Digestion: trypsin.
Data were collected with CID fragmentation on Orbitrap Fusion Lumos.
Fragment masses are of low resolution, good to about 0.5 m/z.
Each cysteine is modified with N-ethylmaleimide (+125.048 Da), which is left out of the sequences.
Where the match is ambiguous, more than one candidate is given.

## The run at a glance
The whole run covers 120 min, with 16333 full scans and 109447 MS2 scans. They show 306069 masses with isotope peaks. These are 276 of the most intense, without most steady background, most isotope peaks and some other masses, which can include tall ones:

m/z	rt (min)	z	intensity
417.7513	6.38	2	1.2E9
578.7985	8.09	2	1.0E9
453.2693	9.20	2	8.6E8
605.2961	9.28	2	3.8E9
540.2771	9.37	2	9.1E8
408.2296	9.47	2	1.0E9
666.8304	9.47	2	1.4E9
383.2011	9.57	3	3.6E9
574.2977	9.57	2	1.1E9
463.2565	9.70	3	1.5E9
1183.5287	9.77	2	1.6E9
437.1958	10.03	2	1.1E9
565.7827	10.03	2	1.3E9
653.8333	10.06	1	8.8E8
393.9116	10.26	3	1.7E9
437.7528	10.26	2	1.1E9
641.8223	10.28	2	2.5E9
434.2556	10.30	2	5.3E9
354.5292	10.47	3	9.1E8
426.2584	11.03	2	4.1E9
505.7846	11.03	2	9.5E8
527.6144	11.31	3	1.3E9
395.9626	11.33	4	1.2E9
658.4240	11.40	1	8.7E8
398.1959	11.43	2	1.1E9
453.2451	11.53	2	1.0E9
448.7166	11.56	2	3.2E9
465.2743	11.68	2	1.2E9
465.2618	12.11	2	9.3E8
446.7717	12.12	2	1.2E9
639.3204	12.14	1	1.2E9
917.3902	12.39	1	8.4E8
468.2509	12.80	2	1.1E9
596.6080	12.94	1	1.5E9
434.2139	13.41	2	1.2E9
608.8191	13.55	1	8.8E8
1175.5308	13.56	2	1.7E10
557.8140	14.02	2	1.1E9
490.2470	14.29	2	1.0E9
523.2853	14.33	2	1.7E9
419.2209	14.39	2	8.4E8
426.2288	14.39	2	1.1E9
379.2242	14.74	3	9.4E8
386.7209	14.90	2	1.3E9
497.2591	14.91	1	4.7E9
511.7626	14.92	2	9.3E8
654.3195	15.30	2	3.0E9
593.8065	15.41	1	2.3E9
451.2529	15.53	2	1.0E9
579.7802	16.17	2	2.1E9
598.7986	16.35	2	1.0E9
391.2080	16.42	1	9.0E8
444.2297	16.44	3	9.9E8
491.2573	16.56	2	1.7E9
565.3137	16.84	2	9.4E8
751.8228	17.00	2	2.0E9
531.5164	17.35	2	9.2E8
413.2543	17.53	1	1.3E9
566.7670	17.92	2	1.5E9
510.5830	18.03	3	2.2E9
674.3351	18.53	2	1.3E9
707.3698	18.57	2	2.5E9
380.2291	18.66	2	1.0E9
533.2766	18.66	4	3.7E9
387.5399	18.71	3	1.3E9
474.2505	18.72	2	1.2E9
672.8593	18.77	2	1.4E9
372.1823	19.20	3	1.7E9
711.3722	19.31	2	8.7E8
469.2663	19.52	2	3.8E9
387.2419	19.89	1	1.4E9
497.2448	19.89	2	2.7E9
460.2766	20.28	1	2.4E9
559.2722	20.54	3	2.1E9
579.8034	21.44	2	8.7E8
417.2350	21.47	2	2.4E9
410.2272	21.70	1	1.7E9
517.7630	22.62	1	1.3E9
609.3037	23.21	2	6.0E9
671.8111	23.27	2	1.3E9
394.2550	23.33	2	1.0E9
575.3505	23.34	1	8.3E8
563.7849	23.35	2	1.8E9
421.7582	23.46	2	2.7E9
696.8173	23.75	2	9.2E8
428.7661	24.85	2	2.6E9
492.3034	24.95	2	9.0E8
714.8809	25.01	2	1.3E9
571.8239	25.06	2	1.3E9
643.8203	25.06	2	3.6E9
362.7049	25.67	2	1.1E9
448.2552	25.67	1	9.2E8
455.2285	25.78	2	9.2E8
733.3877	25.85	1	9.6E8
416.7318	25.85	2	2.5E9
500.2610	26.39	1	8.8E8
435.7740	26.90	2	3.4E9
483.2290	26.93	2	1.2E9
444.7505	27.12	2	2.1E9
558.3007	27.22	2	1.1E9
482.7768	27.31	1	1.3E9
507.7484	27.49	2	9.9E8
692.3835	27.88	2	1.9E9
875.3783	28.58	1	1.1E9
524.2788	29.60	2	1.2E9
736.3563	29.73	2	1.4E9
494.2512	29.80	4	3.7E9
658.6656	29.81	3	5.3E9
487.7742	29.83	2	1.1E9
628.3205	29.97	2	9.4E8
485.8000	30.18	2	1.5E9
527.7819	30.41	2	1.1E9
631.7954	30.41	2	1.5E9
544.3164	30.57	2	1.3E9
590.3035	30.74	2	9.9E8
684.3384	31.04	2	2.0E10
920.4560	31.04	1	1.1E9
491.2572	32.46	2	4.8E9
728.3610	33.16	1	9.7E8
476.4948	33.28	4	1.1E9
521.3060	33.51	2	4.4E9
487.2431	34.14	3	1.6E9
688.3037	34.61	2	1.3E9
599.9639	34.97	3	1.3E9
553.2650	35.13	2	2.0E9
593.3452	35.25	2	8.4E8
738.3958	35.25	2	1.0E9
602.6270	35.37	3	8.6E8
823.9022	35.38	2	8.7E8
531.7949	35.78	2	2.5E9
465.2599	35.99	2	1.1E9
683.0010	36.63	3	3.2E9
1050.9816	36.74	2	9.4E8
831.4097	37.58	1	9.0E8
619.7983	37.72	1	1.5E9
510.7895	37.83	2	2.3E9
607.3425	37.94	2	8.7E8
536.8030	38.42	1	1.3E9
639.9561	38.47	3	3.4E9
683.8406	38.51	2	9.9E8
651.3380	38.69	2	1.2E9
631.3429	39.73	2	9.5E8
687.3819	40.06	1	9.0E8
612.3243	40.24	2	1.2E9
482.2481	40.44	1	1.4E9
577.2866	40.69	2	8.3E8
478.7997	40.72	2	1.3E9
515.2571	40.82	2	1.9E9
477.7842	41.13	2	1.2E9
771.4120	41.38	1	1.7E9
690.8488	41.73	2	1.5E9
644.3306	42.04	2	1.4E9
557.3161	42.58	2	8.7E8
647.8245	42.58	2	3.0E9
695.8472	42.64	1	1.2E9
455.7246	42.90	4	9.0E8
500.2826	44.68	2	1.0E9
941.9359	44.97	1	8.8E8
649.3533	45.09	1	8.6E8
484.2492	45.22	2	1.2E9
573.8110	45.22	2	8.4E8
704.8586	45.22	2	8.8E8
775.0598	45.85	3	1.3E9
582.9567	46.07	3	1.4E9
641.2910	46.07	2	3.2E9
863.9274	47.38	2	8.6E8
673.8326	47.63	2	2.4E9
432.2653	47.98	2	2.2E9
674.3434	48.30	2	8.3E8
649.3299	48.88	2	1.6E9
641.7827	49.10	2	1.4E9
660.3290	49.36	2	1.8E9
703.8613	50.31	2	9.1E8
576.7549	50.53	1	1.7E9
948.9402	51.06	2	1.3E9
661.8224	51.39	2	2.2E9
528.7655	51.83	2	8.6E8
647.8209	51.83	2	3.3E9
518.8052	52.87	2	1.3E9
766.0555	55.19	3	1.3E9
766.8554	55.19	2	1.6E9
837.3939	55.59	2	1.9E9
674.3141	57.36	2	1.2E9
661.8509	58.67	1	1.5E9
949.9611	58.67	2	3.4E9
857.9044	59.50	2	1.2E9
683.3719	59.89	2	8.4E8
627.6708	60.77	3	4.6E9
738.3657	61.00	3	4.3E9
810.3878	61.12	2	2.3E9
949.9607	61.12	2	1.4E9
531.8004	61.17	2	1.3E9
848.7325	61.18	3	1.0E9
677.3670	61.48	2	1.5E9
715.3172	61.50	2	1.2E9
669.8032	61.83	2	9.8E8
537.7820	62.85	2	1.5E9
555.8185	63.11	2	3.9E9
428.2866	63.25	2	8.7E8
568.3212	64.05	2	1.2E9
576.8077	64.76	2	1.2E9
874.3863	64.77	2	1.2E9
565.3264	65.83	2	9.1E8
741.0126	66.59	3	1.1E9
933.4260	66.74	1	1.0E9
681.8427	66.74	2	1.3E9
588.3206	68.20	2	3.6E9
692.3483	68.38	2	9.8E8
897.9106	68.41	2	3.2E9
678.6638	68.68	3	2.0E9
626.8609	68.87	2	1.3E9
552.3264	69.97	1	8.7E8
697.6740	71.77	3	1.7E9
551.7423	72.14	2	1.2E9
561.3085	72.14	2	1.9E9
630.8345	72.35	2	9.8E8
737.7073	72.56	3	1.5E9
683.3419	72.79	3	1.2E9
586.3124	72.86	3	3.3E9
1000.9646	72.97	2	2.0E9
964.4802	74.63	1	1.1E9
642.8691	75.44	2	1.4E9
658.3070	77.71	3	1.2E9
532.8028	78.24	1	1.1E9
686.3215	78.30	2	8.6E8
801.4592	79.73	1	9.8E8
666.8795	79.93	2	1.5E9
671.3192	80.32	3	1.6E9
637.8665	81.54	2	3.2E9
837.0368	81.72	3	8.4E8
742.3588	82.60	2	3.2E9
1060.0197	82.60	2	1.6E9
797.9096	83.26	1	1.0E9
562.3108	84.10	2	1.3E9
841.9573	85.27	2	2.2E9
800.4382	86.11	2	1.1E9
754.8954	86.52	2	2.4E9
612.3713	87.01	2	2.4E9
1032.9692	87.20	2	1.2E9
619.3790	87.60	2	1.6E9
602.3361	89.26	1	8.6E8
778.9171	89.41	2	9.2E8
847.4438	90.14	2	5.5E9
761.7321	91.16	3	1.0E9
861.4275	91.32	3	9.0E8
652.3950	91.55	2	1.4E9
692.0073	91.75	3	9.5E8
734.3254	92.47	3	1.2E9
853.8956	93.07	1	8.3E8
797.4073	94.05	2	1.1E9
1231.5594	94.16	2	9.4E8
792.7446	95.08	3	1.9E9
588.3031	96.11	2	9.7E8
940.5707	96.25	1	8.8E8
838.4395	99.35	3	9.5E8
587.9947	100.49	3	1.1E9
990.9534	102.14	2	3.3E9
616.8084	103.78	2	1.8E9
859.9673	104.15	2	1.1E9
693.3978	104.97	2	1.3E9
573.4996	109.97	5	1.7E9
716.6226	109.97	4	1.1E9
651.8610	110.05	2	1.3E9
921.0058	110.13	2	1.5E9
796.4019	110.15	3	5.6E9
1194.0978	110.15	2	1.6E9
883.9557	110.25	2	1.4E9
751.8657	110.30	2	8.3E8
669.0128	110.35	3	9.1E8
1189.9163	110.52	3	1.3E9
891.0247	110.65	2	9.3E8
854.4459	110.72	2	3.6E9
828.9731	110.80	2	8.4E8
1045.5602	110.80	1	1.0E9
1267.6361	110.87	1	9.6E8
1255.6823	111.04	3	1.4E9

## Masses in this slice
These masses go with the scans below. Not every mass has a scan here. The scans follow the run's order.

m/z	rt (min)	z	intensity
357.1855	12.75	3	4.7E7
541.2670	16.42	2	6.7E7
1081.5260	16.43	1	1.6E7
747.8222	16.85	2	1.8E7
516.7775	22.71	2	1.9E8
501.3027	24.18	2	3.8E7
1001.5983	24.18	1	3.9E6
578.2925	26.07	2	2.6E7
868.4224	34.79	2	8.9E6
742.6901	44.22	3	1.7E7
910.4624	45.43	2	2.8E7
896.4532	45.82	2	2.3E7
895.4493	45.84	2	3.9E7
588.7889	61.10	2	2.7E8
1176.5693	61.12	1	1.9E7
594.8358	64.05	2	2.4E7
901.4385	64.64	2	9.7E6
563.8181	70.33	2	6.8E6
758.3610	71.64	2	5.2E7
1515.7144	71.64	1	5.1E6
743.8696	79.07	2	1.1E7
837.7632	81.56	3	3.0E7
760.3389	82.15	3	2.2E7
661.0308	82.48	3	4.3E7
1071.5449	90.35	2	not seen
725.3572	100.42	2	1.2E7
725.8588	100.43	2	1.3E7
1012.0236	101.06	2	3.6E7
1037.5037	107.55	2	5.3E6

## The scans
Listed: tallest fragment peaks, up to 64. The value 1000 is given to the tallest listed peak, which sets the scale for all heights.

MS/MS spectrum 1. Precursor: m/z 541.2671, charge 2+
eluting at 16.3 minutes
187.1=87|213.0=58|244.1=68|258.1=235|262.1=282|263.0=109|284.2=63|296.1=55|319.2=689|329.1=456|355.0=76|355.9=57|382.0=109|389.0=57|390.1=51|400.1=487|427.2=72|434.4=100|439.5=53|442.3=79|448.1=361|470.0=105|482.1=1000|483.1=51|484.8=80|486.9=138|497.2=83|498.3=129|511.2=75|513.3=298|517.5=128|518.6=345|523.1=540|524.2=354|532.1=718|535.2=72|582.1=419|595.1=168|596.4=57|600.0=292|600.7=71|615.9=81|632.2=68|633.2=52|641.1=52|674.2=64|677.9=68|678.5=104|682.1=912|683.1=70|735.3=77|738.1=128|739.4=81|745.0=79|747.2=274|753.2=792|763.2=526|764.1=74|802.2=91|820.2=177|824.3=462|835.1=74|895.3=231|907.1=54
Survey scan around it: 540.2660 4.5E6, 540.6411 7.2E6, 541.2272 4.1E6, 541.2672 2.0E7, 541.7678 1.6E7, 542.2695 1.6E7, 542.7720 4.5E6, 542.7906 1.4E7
Sequences that fit:
#1 DAAAASLYGSR, 0.99
Explained peaks: 187.1 [b2]; 258.1 [b3]; 262.1 [y2]; 319.2 [y3]; 329.1 [b4]; 382.0 [b5-18]; 400.1 [b5]; 448.1 [y9(2+)]; 482.1 [y4]; 483.1 [y4 isotope]; 486.9 [b6]; 532.1 [parent-18(2+)]; 582.1 [b7-18]; 595.1 [y5]; 600.0 [b7]; 682.1 [y6]; 683.1 [y6 isotope]; 753.2 [y7]; 763.2 [b8]; 764.1 [b8 isotope]; 802.2 [b9-18]; 820.2 [b9]; 824.3 [y8]; 895.3 [y9]; 907.1 [b10]

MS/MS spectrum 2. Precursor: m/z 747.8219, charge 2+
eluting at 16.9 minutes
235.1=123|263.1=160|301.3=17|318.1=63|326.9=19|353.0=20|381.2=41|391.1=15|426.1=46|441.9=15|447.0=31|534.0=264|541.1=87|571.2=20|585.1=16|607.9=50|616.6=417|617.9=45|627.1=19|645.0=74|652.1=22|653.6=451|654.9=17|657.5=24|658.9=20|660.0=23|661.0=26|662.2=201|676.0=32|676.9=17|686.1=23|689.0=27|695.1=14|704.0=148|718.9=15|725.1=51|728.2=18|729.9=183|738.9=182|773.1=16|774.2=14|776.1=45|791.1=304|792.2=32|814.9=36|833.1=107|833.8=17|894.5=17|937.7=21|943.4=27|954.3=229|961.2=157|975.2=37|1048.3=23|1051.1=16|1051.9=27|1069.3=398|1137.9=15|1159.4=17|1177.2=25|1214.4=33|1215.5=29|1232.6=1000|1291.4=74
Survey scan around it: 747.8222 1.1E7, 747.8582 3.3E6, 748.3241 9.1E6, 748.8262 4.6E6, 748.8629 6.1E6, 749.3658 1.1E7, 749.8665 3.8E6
Sequences that fit:
#1 YVYDYEQSENGK, 0.99
Explained peaks: 235.1 [a2]; 263.1 [b2]; 318.1 [y3]; 426.1 [b3]; 447.0 [y4]; 534.0 [y5]; 541.1 [b4]; 616.6 [y10(2+)]; 645.0 [y6-17]; 662.2 [y6]; 676.0 [a5]; 686.1 [b5-18]; 704.0 [b5]; 738.9 [parent-18(2+)]; 791.1 [y7]; 792.2 [y7 isotope]; 833.1 [b6]; 943.4 [b7-18]; 954.3 [y8]; 961.2 [b7]; 1048.3 [b8]; 1069.3 [y9]; 1177.2 [b9]; 1214.4 [y10-18]; 1215.5 [y10-18 isotope]; 1232.6 [y10]; 1291.4 [b10]

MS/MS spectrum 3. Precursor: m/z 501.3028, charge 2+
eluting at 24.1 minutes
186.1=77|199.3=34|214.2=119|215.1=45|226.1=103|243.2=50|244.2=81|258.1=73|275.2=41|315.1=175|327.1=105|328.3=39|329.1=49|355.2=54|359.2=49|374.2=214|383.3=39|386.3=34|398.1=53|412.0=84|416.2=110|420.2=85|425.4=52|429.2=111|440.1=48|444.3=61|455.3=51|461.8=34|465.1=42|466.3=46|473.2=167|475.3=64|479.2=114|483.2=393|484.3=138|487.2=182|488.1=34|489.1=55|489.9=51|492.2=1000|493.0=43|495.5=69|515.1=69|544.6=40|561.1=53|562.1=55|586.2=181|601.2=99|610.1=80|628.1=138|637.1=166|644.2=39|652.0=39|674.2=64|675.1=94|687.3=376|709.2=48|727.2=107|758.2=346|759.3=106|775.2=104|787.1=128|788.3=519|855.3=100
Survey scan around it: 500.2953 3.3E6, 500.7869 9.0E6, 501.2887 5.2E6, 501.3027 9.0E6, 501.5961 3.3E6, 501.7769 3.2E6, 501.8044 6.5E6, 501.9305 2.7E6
Sequences that fit:
#1 GSVATVLVQK, 0.99
Explained peaks: 226.1 [b3-18]; 244.2 [b3]; 275.2 [y2]; 315.1 [b4]; 374.2 [y3]; 398.1 [b5-18]; 416.2 [b5]; 429.2 [y8(2+)]; 487.2 [y4]; 488.1 [y4 isotope]; 492.2 [parent-18(2+)]; 515.1 [b6]; 586.2 [y5]; 610.1 [b7-18]; 628.1 [b7]; 687.3 [y6]; 727.2 [b8]; 758.2 [y7]; 759.3 [y7 isotope]; 855.3 [b9]

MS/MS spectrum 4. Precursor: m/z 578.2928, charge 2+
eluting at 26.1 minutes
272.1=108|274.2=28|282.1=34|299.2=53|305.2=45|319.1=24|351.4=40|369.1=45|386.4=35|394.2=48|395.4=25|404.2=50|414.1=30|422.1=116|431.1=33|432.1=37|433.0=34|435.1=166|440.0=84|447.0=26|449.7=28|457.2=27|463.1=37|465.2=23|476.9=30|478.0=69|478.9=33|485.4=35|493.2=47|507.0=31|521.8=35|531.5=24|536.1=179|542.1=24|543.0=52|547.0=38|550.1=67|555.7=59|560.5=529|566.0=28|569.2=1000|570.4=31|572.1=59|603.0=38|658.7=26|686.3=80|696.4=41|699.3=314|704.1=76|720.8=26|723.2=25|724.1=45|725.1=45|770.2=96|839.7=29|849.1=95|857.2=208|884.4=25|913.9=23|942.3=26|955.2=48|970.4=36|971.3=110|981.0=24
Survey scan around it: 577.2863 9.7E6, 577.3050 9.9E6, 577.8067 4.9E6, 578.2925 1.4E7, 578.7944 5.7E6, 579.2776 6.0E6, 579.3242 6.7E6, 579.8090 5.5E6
Sequences that fit:
#1 QGLSAYTYPR, 0.99
Explained peaks: 272.1 [y2]; 282.1 [b3-17]; 299.2 [b3]; 369.1 [b4-17]; 435.1 [y3]; 440.0 [b5-17]; 457.2 [b5]; 536.1 [y4]; 569.2 [parent-18(2+)]; 699.3 [y5]; 770.2 [y6]; 857.2 [y7]; 884.4 [b8]; 970.4 [y8]

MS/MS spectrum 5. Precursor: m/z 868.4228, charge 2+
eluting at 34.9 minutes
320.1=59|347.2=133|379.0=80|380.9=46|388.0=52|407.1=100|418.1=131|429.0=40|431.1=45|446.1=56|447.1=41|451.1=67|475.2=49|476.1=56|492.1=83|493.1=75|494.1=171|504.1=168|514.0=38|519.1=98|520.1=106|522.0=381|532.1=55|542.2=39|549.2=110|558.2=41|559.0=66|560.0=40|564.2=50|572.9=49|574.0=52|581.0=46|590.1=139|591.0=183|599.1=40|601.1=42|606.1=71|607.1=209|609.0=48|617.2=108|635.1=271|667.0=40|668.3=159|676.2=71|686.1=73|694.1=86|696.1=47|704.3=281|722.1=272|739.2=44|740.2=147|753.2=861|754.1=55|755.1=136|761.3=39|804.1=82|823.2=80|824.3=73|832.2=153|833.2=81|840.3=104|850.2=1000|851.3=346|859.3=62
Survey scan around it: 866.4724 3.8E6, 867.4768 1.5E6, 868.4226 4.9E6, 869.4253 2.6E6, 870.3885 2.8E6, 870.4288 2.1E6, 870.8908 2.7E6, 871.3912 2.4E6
Sequences that fit: unknown

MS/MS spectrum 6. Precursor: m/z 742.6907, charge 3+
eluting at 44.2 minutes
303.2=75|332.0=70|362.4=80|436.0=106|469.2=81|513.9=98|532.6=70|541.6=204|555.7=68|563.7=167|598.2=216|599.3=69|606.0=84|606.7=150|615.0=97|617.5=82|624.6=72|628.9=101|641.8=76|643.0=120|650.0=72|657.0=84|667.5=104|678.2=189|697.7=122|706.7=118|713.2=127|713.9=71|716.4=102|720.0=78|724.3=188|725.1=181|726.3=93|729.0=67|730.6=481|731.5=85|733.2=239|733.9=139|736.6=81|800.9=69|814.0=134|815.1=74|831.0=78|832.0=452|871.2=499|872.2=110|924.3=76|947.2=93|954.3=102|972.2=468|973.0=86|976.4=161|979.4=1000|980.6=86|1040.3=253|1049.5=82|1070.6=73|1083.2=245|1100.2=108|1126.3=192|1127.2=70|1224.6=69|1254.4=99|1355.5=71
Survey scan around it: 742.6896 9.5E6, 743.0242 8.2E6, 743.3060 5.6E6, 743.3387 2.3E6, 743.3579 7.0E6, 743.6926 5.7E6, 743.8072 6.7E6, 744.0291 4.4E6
Sequences that fit:
#1 RIQGYDVFFQTGTDEHGQK, 0.99
Explained peaks: 332.0 [y3]; 436.0 [y8(2+)]; 469.2 [y4]; 541.6 [y10-18(2+)]; 563.7 [b9(2+)]; 598.2 [y5]; 599.3 [y5 isotope]; 624.6 [y11(2+)]; 678.2 [b11(2+)]; 697.7 [y12(2+) or b12-18(2+)]; 706.7 [b12(2+)]; 713.2 [y6]; 733.2 [b6]; 736.6 [parent-18(3+)]; 832.0 [b7]; 871.2 [y8]; 872.2 [y8 isotope]; 972.2 [y9]; 976.4 [b17(2+)]; 979.4 [b8]; 1040.3 [b18(2+)]; 1100.2 [y10]; 1126.3 [b9]; 1127.2 [b9 isotope]; 1254.4 [b10]; 1355.5 [b11]

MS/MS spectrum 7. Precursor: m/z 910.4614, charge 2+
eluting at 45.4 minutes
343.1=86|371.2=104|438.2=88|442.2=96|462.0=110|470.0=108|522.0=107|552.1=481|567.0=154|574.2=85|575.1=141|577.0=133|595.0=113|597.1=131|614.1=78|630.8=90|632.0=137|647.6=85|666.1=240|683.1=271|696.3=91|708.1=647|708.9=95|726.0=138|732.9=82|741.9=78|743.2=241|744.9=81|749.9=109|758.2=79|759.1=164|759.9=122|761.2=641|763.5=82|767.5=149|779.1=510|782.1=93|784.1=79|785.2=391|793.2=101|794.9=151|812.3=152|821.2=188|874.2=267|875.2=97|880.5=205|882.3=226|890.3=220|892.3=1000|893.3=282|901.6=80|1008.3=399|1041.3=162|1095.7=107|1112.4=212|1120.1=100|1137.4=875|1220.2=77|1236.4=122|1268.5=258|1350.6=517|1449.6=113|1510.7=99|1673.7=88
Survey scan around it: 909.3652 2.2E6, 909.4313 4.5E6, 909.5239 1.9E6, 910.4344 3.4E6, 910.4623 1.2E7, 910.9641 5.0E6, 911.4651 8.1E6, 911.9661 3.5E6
Sequences that fit:
#1 VGDVVNVETQAGVNQYK, 0.99
Explained peaks: 343.1 [a4]; 371.2 [b4]; 438.2 [y3]; 442.2 [a5]; 470.0 [b5]; 552.1 [y4]; 567.0 [b6-17]; 666.1 [b7-17]; 683.1 [b7]; 708.1 [y6]; 761.2 [y7-18]; 779.1 [y7]; 784.1 [a8]; 812.3 [b8]; 890.3 [y8-17]; 901.6 [parent-18(2+)]; 1008.3 [y9]; 1041.3 [b10]; 1112.4 [b11]; 1137.4 [y10]; 1236.4 [y11]; 1268.5 [b13]; 1350.6 [y12]; 1449.6 [y13]; 1510.7 [b15]; 1673.7 [b16]

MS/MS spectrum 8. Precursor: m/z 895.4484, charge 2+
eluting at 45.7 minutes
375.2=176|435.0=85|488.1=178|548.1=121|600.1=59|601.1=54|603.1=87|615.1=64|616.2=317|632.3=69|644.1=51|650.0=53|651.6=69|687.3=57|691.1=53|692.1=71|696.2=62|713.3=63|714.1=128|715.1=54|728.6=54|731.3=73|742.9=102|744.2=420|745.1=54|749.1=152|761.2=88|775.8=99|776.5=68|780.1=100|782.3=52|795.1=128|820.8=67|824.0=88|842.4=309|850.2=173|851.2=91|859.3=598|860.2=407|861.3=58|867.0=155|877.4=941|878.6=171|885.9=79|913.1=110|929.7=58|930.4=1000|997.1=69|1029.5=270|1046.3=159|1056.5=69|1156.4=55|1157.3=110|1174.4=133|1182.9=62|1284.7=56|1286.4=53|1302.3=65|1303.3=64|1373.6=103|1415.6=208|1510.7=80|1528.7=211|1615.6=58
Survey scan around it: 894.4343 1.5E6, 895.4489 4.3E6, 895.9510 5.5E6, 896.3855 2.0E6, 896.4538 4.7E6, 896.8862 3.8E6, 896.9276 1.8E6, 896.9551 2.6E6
Sequences that fit:
#1 VTSESEQVADGAQILSR, 0.99
Explained peaks: 375.2 [y3]; 488.1 [y4]; 615.1 [b6-18]; 616.2 [y5]; 687.3 [y6]; 742.9 [y14-18(2+) or b7-18]; 744.2 [y7]; 745.1 [y7 isotope]; 761.2 [b7]; 795.1 [y15(2+)]; 842.4 [b8-18 or y8-17]; 859.3 [y8]; 930.4 [y9]; 1029.5 [y10]; 1046.3 [b10]; 1156.4 [b12-18]; 1157.3 [y11 or b12-17]; 1174.4 [b12]; 1286.4 [y12]; 1302.3 [b13]; 1303.3 [b13 isotope]; 1373.6 [y13]; 1415.6 [b14]; 1510.7 [b15-18]; 1528.7 [b15]; 1615.6 [b16]

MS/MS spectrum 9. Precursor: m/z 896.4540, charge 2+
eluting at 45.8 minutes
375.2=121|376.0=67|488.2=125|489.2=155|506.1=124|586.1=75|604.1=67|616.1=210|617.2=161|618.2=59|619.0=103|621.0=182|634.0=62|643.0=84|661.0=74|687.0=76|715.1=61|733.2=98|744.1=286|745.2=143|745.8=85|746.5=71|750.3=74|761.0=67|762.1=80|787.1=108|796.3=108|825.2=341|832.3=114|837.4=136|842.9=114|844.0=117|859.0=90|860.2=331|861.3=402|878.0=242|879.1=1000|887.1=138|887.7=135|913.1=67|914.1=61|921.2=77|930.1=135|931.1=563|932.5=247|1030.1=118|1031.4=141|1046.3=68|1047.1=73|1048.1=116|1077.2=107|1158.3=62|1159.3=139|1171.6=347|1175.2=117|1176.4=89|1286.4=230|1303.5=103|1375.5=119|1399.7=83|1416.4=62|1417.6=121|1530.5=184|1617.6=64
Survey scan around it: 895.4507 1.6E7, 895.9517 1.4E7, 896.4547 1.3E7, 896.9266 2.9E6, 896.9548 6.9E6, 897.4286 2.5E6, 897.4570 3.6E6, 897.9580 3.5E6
Sequences that fit:
#1 VTSESEQ[Deamidated]VADGAQILSR with an M+1 precursor, 0.50
#2 VTSESEQVADGAQILSR with an M+2 precursor, 0.40
#3 other, 0.10
The extra dalton could be deamidation or an isotope peak.
Explained peaks under the best match: 375.2 [y3]; 488.2 [y4]; 616.1 [y5]; 687.0 [y6]; 744.1 [b7-18 or y7]; 762.1 [b7]; 837.4 [y16-18(2+)]; 861.3 [b8]; 887.1 [parent-18(2+)]; 932.5 [b9]; 1030.1 [b10-17]; 1047.1 [b10]; 1158.3 [b12-17]; 1175.2 [b12]; 1176.4 [b12 isotope]; 1286.4 [b13-17]; 1303.5 [b13]; 1416.4 [b14]

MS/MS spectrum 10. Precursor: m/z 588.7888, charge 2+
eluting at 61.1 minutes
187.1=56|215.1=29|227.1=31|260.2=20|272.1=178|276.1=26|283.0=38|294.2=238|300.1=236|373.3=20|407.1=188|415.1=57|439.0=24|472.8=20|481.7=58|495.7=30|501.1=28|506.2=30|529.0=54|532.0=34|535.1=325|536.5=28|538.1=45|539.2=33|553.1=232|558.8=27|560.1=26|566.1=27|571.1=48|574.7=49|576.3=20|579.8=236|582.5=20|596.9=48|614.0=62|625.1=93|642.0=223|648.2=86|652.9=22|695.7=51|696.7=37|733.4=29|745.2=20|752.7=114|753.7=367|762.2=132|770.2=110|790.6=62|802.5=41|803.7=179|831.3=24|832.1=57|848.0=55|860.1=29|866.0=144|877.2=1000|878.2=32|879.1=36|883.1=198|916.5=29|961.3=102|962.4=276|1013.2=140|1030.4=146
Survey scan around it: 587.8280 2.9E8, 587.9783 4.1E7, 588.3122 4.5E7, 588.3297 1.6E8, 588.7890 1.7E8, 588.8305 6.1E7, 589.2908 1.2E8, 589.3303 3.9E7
Sequences that fit:
#1 ACDNIQIFK, 0.99
Explained peaks: 272.1 [a2]; 294.2 [y2]; 300.1 [b2]; 407.1 [y3]; 415.1 [b3]; 439.0 [y7(2+)]; 529.0 [b4]; 535.1 [y4]; 553.1 [y8(2+)]; 579.8 [parent-18(2+)]; 625.1 [b5-17]; 642.0 [b5]; 648.2 [y5]; 745.2 [y6-17]; 762.2 [y6]; 770.2 [b6]; 866.0 [b7-17]; 877.2 [y7]; 878.2 [y7 isotope]; 883.1 [b7]; 1013.2 [b8-17]; 1030.4 [b8]

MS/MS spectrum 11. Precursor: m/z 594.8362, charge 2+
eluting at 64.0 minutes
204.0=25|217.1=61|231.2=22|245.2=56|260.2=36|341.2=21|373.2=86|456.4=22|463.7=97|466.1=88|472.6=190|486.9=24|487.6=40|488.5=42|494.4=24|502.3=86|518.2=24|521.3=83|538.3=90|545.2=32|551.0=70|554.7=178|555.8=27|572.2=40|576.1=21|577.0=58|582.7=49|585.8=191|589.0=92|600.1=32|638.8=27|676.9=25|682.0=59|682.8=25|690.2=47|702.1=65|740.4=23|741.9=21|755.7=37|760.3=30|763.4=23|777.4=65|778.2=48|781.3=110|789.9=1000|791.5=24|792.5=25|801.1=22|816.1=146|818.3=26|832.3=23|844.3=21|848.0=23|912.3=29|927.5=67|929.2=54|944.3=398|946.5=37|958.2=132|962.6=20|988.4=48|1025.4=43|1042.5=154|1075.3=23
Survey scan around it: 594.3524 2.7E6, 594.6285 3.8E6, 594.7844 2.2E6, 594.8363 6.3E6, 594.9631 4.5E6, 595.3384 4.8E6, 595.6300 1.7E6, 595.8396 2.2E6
Sequences that fit:
#1 IMQNLSEIIK, 0.99
Explained peaks: 260.2 [y2]; 373.2 [y3]; 463.7 [y8-18(2+)]; 472.6 [y8(2+)]; 486.9 [b4]; 502.3 [y4]; 538.3 [y9(2+)]; 585.8 [parent-18(2+)]; 589.0 [y5]; 600.1 [b5]; 702.1 [y6]; 816.1 [b7 or y7]; 912.3 [b8-17]; 929.2 [b8]; 944.3 [y8]; 1025.4 [b9-17]; 1042.5 [b9]; 1075.3 [y9]

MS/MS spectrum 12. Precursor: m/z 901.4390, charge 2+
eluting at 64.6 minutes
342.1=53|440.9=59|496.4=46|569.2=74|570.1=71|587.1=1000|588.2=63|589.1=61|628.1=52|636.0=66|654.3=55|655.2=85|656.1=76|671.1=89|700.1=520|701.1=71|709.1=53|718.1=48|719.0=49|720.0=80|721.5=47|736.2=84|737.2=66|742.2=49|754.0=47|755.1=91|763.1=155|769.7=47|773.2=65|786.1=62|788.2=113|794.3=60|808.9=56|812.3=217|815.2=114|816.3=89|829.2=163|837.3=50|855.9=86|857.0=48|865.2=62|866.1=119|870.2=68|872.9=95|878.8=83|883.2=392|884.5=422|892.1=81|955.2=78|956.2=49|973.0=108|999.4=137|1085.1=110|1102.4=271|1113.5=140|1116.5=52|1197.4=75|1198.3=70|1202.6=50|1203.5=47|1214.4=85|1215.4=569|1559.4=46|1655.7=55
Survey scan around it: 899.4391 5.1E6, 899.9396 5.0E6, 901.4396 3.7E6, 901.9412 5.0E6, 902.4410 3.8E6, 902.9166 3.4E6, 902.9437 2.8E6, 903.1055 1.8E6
Sequences that fit:
#1 EITDETNVAELPEDVK, 0.99
Explained peaks: 440.9 [b4-18]; 569.2 [y5-18]; 587.1 [y5]; 671.1 [b6-18]; 700.1 [y6]; 701.1 [y6 isotope]; 786.1 [b7-17]; 812.3 [y7-17]; 829.2 [y7]; 883.2 [y8-17]; 892.1 [parent-18(2+)]; 955.2 [b9-18]; 973.0 [b9]; 999.4 [y9]; 1085.1 [b10-17]; 1102.4 [b10]; 1113.5 [y10]; 1214.4 [y11]; 1215.4 [b11]; 1559.4 [y14]

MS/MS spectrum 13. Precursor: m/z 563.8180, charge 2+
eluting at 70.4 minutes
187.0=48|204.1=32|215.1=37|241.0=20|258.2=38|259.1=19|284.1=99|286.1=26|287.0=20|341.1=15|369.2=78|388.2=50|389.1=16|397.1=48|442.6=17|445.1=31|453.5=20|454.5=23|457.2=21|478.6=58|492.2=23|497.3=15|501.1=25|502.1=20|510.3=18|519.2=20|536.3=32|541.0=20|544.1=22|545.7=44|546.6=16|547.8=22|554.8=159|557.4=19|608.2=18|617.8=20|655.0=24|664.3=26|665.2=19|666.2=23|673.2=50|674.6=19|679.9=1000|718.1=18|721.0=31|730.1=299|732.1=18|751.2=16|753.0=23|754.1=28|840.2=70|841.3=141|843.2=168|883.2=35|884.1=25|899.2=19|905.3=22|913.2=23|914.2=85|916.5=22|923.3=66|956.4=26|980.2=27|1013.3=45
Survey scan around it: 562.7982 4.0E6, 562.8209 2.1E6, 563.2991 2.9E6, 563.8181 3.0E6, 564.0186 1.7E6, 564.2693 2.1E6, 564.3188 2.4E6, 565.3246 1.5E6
Sequences that fit:
#1 IGIIGCGGIAK, 0.99
Explained peaks: 284.1 [b3]; 369.2 [a4]; 388.2 [y4]; 389.1 [y4 isotope]; 397.1 [b4]; 445.1 [y5]; 478.6 [y9(2+)]; 554.8 [parent-18(2+)]; 664.3 [b6-18]; 673.2 [y6]; 730.1 [y7]; 843.2 [y8]; 956.4 [y9]; 980.2 [b10]; 1013.3 [y10]

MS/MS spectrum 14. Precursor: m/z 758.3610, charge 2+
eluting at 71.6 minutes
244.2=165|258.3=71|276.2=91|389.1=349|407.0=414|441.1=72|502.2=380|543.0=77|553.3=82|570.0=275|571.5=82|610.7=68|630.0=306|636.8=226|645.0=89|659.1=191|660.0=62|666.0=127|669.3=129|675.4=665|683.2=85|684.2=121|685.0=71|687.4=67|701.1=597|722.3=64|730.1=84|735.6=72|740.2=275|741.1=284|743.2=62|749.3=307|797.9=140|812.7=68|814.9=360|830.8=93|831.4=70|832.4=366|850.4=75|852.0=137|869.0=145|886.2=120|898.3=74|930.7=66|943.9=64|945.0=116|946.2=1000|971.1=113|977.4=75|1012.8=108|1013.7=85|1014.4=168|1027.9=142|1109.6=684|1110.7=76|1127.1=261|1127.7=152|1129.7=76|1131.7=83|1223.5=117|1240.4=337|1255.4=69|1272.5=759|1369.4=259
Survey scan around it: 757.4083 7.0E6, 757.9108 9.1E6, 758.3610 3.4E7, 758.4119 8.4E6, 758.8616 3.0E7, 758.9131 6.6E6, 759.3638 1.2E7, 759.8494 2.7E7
Sequences that fit:
#1 DQYYNMAQIIEK, 0.99
Explained peaks: 244.2 [b2]; 276.2 [y2]; 389.1 [y3]; 407.0 [b3]; 502.2 [y4]; 570.0 [b4]; 630.0 [y5]; 636.8 [y10(2+)]; 666.0 [b5-18]; 683.2 [y6-18]; 684.2 [b5]; 701.1 [y6 or y11(2+)]; 749.3 [parent-18(2+)]; 814.9 [b6]; 832.4 [y7]; 869.0 [b7-17]; 886.2 [b7]; 946.2 [y8]; 1014.4 [b8]; 1109.6 [y9]; 1110.7 [y9 isotope]; 1223.5 [b10-17]; 1240.4 [b10]; 1255.4 [y10-17]; 1272.5 [y10]; 1369.4 [b11]

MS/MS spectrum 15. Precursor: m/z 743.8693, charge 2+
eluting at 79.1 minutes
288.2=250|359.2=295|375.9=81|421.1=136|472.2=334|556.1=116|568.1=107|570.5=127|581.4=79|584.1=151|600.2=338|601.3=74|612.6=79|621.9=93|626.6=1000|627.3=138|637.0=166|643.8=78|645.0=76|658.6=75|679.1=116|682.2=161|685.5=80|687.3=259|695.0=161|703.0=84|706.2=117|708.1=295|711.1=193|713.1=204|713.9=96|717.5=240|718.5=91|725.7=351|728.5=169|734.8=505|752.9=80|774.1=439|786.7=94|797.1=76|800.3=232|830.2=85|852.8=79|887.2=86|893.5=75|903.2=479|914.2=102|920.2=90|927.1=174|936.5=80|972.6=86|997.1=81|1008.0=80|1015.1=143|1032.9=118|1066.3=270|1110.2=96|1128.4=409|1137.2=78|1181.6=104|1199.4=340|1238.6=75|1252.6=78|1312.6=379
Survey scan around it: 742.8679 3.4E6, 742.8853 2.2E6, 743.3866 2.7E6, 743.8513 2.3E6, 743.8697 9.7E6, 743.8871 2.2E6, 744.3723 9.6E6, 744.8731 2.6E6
Sequences that fit:
#1 SFWYESSQLALR, 0.99
Explained peaks: 288.2 [y2]; 421.1 [b3]; 472.2 [y4]; 556.1 [a4]; 584.1 [b4]; 600.2 [y5]; 601.3 [y5 isotope]; 626.6 [y10(2+)]; 687.3 [y6]; 713.1 [b5]; 713.9 [b5 isotope]; 734.8 [parent-18(2+)]; 774.1 [y7]; 800.3 [b6]; 887.2 [b7]; 903.2 [y8]; 1066.3 [y9]; 1128.4 [b9]; 1199.4 [b10]; 1252.6 [y10]; 1312.6 [b11]

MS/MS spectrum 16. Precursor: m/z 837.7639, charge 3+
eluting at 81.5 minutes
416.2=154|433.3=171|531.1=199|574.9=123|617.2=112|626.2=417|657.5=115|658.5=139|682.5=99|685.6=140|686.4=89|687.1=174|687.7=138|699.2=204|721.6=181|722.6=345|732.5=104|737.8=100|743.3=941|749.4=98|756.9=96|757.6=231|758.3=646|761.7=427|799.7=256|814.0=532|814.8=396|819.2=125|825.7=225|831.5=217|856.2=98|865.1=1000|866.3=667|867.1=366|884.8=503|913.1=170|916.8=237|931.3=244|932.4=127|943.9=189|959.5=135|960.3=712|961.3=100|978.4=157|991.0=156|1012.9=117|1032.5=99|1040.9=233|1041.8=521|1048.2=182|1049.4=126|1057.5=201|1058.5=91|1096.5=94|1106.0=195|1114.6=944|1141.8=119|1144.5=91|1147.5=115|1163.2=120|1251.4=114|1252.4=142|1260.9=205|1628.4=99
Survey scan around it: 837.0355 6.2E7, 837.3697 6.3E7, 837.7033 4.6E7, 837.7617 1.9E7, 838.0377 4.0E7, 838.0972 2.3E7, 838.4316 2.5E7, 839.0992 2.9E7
Sequences that fit:
#1 VEAMGHNVPIVLHGGSGIPDDQIR, 0.99
Explained peaks: 416.2 [y3]; 531.1 [y4]; 626.2 [y12(2+)]; 732.5 [y14(2+)]; 743.3 [y6]; 761.7 [y22(3+)]; 856.2 [y7]; 884.8 [b18(2+)]; 943.9 [y18(2+)]; 991.0 [b20(2+)]; 1012.9 [y19(2+)]; 1057.5 [y10]; 1058.5 [y10 isotope]; 1096.5 [y11-18]; 1114.6 [y11]; 1147.5 [b11]; 1251.4 [y12]

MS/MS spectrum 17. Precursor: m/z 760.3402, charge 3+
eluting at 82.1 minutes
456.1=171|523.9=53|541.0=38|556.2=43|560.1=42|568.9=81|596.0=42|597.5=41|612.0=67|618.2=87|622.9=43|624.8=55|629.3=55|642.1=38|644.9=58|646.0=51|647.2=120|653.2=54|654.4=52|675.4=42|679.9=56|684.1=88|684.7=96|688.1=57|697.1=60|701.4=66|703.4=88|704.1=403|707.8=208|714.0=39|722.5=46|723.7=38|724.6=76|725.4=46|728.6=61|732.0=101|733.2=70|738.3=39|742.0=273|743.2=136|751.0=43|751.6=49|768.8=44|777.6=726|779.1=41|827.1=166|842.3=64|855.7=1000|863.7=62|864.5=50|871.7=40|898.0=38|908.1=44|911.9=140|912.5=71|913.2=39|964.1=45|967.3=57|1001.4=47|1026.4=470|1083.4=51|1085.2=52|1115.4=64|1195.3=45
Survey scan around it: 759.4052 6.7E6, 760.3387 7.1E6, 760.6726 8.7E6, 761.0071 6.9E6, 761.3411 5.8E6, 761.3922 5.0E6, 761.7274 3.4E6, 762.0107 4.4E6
Sequences that fit:
#1 LNCLGVFGDDYDTHDGTGVR, 0.99
Explained peaks: 456.1 [b3]; 618.2 [y11(2+)]; 684.7 [y18(3+)]; 704.1 [y13(2+)]; 777.6 [y14(2+)]; 827.1 [y15(2+)]; 842.3 [y8]; 855.7 [y16(2+)]; 1026.4 [y18(2+)]; 1083.4 [y19(2+)]

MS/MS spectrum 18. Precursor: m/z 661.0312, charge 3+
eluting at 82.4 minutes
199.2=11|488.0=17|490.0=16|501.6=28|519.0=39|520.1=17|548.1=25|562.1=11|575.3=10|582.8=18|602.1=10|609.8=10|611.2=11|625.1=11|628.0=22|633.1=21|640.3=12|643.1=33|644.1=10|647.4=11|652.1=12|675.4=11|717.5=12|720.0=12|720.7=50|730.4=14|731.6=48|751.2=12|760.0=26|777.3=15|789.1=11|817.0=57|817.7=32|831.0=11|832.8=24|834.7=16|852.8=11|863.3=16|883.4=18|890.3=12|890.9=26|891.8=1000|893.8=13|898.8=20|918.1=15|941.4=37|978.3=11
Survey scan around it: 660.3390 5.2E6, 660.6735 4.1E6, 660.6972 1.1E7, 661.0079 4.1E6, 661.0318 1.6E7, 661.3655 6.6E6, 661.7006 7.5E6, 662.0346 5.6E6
Sequences that fit: no peptide assigned

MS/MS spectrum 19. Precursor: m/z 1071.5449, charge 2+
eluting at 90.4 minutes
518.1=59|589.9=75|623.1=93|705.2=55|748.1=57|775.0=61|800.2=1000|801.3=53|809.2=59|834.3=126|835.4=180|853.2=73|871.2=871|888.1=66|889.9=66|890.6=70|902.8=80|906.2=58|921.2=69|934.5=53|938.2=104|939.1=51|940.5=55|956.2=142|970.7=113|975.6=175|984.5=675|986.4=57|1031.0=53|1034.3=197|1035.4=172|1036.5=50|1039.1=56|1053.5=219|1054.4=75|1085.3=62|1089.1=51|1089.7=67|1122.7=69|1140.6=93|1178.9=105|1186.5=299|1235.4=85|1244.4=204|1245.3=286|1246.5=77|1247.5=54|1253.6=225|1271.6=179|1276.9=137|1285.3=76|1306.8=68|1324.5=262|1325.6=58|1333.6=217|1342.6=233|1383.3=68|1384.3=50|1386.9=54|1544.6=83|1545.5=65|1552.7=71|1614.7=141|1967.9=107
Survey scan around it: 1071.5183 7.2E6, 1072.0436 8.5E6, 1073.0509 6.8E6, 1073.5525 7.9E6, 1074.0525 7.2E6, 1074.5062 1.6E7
Sequences that fit:
#1 GQTQICTVTTLAPLSEAQR, 0.99
Explained peaks: 800.2 [y7]; 801.3 [y7 isotope]; 871.2 [y8]; 938.2 [b8-18]; 939.1 [b8-18 isotope]; 956.2 [b8]; 984.5 [y9]; 1186.5 [y11]; 1253.6 [b11-18]; 1271.6 [b11]; 1324.5 [b12-18]; 1342.6 [b12]; 1552.7 [b14]; 1614.7 [y14]; 1967.9 [b18]

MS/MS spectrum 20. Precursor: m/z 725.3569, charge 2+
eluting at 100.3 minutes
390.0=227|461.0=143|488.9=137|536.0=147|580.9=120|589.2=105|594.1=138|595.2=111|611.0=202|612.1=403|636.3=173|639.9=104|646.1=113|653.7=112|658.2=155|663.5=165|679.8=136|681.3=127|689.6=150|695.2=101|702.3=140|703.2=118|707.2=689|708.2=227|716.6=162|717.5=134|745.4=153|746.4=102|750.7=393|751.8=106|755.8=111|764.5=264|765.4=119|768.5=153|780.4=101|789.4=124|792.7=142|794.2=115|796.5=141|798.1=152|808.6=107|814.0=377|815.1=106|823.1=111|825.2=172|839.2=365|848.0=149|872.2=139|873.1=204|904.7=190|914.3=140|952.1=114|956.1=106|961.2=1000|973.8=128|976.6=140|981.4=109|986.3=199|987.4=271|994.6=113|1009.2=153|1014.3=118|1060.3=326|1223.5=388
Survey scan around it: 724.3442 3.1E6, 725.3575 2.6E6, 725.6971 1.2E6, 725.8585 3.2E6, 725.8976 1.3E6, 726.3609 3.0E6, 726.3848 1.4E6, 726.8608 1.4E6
Sequences that fit:
#1 LLYVFDYMTER, 0.99
Explained peaks: 390.0 [b3]; 536.0 [y4]; 612.1 [y9(2+)]; 636.3 [b5]; 814.0 [y6]; 815.1 [y6 isotope]; 914.3 [b7]; 961.2 [y7]; 1060.3 [y8]; 1223.5 [y9]

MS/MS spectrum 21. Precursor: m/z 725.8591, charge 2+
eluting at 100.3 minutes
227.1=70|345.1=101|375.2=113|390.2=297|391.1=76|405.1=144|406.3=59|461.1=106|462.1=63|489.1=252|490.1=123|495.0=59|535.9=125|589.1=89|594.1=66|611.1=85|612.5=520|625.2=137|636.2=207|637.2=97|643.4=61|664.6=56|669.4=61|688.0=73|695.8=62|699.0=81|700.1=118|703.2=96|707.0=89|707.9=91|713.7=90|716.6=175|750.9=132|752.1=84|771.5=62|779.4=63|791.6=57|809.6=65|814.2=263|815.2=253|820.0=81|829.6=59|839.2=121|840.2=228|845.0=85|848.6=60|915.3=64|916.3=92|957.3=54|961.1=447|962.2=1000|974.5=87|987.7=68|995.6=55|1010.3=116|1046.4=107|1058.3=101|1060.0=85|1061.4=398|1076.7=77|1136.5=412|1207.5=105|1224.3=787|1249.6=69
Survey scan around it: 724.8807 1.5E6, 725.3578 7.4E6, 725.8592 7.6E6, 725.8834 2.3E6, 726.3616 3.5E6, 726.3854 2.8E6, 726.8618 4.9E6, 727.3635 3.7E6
Sequences that fit:
#1 LLYVFDYMTER with an M+1 precursor, 0.99
Explained peaks: 227.1 [b2]; 390.2 [b3]; 391.1 [b3 isotope]; 405.1 [y3]; 461.1 [a4]; 489.1 [b4]; 535.9 [y4]; 612.5 [y9(2+)]; 636.2 [b5]; 637.2 [b5 isotope]; 699.0 [y5]; 814.2 [y6]; 961.1 [y7]

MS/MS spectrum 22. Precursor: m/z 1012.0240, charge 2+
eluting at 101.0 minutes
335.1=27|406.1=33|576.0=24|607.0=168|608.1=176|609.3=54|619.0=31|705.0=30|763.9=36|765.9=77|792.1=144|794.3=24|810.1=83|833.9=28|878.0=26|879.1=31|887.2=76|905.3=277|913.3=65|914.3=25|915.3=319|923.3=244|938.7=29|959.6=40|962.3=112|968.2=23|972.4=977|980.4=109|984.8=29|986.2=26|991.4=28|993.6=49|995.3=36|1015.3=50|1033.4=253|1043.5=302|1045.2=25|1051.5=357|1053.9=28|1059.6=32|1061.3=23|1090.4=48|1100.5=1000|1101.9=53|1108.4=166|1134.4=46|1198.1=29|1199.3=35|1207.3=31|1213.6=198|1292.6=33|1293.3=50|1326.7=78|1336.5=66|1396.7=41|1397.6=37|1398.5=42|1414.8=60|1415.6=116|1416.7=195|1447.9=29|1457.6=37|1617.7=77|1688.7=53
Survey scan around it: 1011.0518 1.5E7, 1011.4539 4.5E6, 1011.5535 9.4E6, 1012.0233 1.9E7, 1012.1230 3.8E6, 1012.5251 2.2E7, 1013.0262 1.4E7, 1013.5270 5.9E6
Sequences that fit:
#1 EATYTMLIGAGPEIAVASTK, 0.99
Explained peaks: 335.1 [y3]; 406.1 [y4]; 607.0 [y13(2+)]; 810.1 [b7]; 905.3 [b8-18]; 915.3 [y9]; 923.3 [b8]; 962.3 [b9-18]; 972.4 [y10]; 980.4 [b9]; 1033.4 [b10-18]; 1043.5 [y11]; 1051.5 [b10]; 1090.4 [b11-18]; 1100.5 [y12]; 1108.4 [b11]; 1213.6 [y13]; 1326.7 [y14]; 1617.7 [b16]; 1688.7 [b17]

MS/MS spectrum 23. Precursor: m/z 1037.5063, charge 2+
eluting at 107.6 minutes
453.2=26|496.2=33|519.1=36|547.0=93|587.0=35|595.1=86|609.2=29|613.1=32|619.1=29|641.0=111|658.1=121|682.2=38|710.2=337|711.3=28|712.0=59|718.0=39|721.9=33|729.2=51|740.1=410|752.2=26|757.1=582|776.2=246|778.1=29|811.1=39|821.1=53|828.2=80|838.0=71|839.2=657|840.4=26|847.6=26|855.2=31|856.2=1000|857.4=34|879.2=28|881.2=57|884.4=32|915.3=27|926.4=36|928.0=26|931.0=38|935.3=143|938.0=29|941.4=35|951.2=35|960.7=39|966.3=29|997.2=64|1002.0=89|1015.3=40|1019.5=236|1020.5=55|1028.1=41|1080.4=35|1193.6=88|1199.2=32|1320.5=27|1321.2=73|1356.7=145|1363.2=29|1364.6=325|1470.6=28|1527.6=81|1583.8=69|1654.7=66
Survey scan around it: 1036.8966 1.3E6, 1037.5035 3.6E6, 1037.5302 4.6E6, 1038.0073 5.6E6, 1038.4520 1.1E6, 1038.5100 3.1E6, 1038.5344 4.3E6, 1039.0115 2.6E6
Sequences that fit:
#1 SRGFVYPGSEIYGGLANTW, 0.99
Explained peaks: 519.1 [a5]; 547.0 [b5]; 682.2 [a6]; 710.2 [b6]; 711.3 [b6 isotope]; 828.2 [b16(2+)]; 881.2 [y8]; 935.3 [b18(2+)]; 951.2 [b9]; 1080.4 [b10]; 1193.6 [b11]; 1356.7 [b12]; 1364.6 [y13]; 1470.6 [b14]; 1527.6 [y14]; 1583.8 [b15]; 1654.7 [b16]

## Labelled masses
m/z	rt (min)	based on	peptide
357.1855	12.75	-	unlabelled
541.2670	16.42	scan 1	DAAAASLYGSR
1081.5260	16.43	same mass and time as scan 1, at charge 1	DAAAASLYGSR
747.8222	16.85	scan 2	YVYDYEQSENGK
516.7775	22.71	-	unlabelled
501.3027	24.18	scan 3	GSVATVLVQK
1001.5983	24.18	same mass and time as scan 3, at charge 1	GSVATVLVQK
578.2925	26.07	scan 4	QGLSAYTYPR
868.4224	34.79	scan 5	unlabelled
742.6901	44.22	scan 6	RIQGYDVFFQTGTDEHGQK
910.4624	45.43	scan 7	VGDVVNVETQAGVNQYK
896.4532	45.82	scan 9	VTSESEQ[Deamidated]VADGAQILSR with an M+1 precursor (uncertain)
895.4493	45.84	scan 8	VTSESEQVADGAQILSR
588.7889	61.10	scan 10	ACDNIQIFK
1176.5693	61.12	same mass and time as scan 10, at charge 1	ACDNIQIFK
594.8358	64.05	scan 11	IMQNLSEIIK
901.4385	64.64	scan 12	EITDETNVAELPEDVK
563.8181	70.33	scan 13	IGIIGCGGIAK
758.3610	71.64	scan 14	DQYYNMAQIIEK
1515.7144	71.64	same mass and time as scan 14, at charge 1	DQYYNMAQIIEK
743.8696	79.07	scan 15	SFWYESSQLALR
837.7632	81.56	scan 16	VEAMGHNVPIVLHGGSGIPDDQIR
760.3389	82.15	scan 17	LNCLGVFGDDYDTHDGTGVR
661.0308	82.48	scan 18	unlabelled
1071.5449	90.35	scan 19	GQTQICTVTTLAPLSEAQR
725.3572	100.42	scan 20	LLYVFDYMTER
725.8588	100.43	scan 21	LLYVFDYMTER with an M+1 precursor
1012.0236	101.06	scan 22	EATYTMLIGAGPEIAVASTK
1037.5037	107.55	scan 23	SRGFVYPGSEIYGGLANTW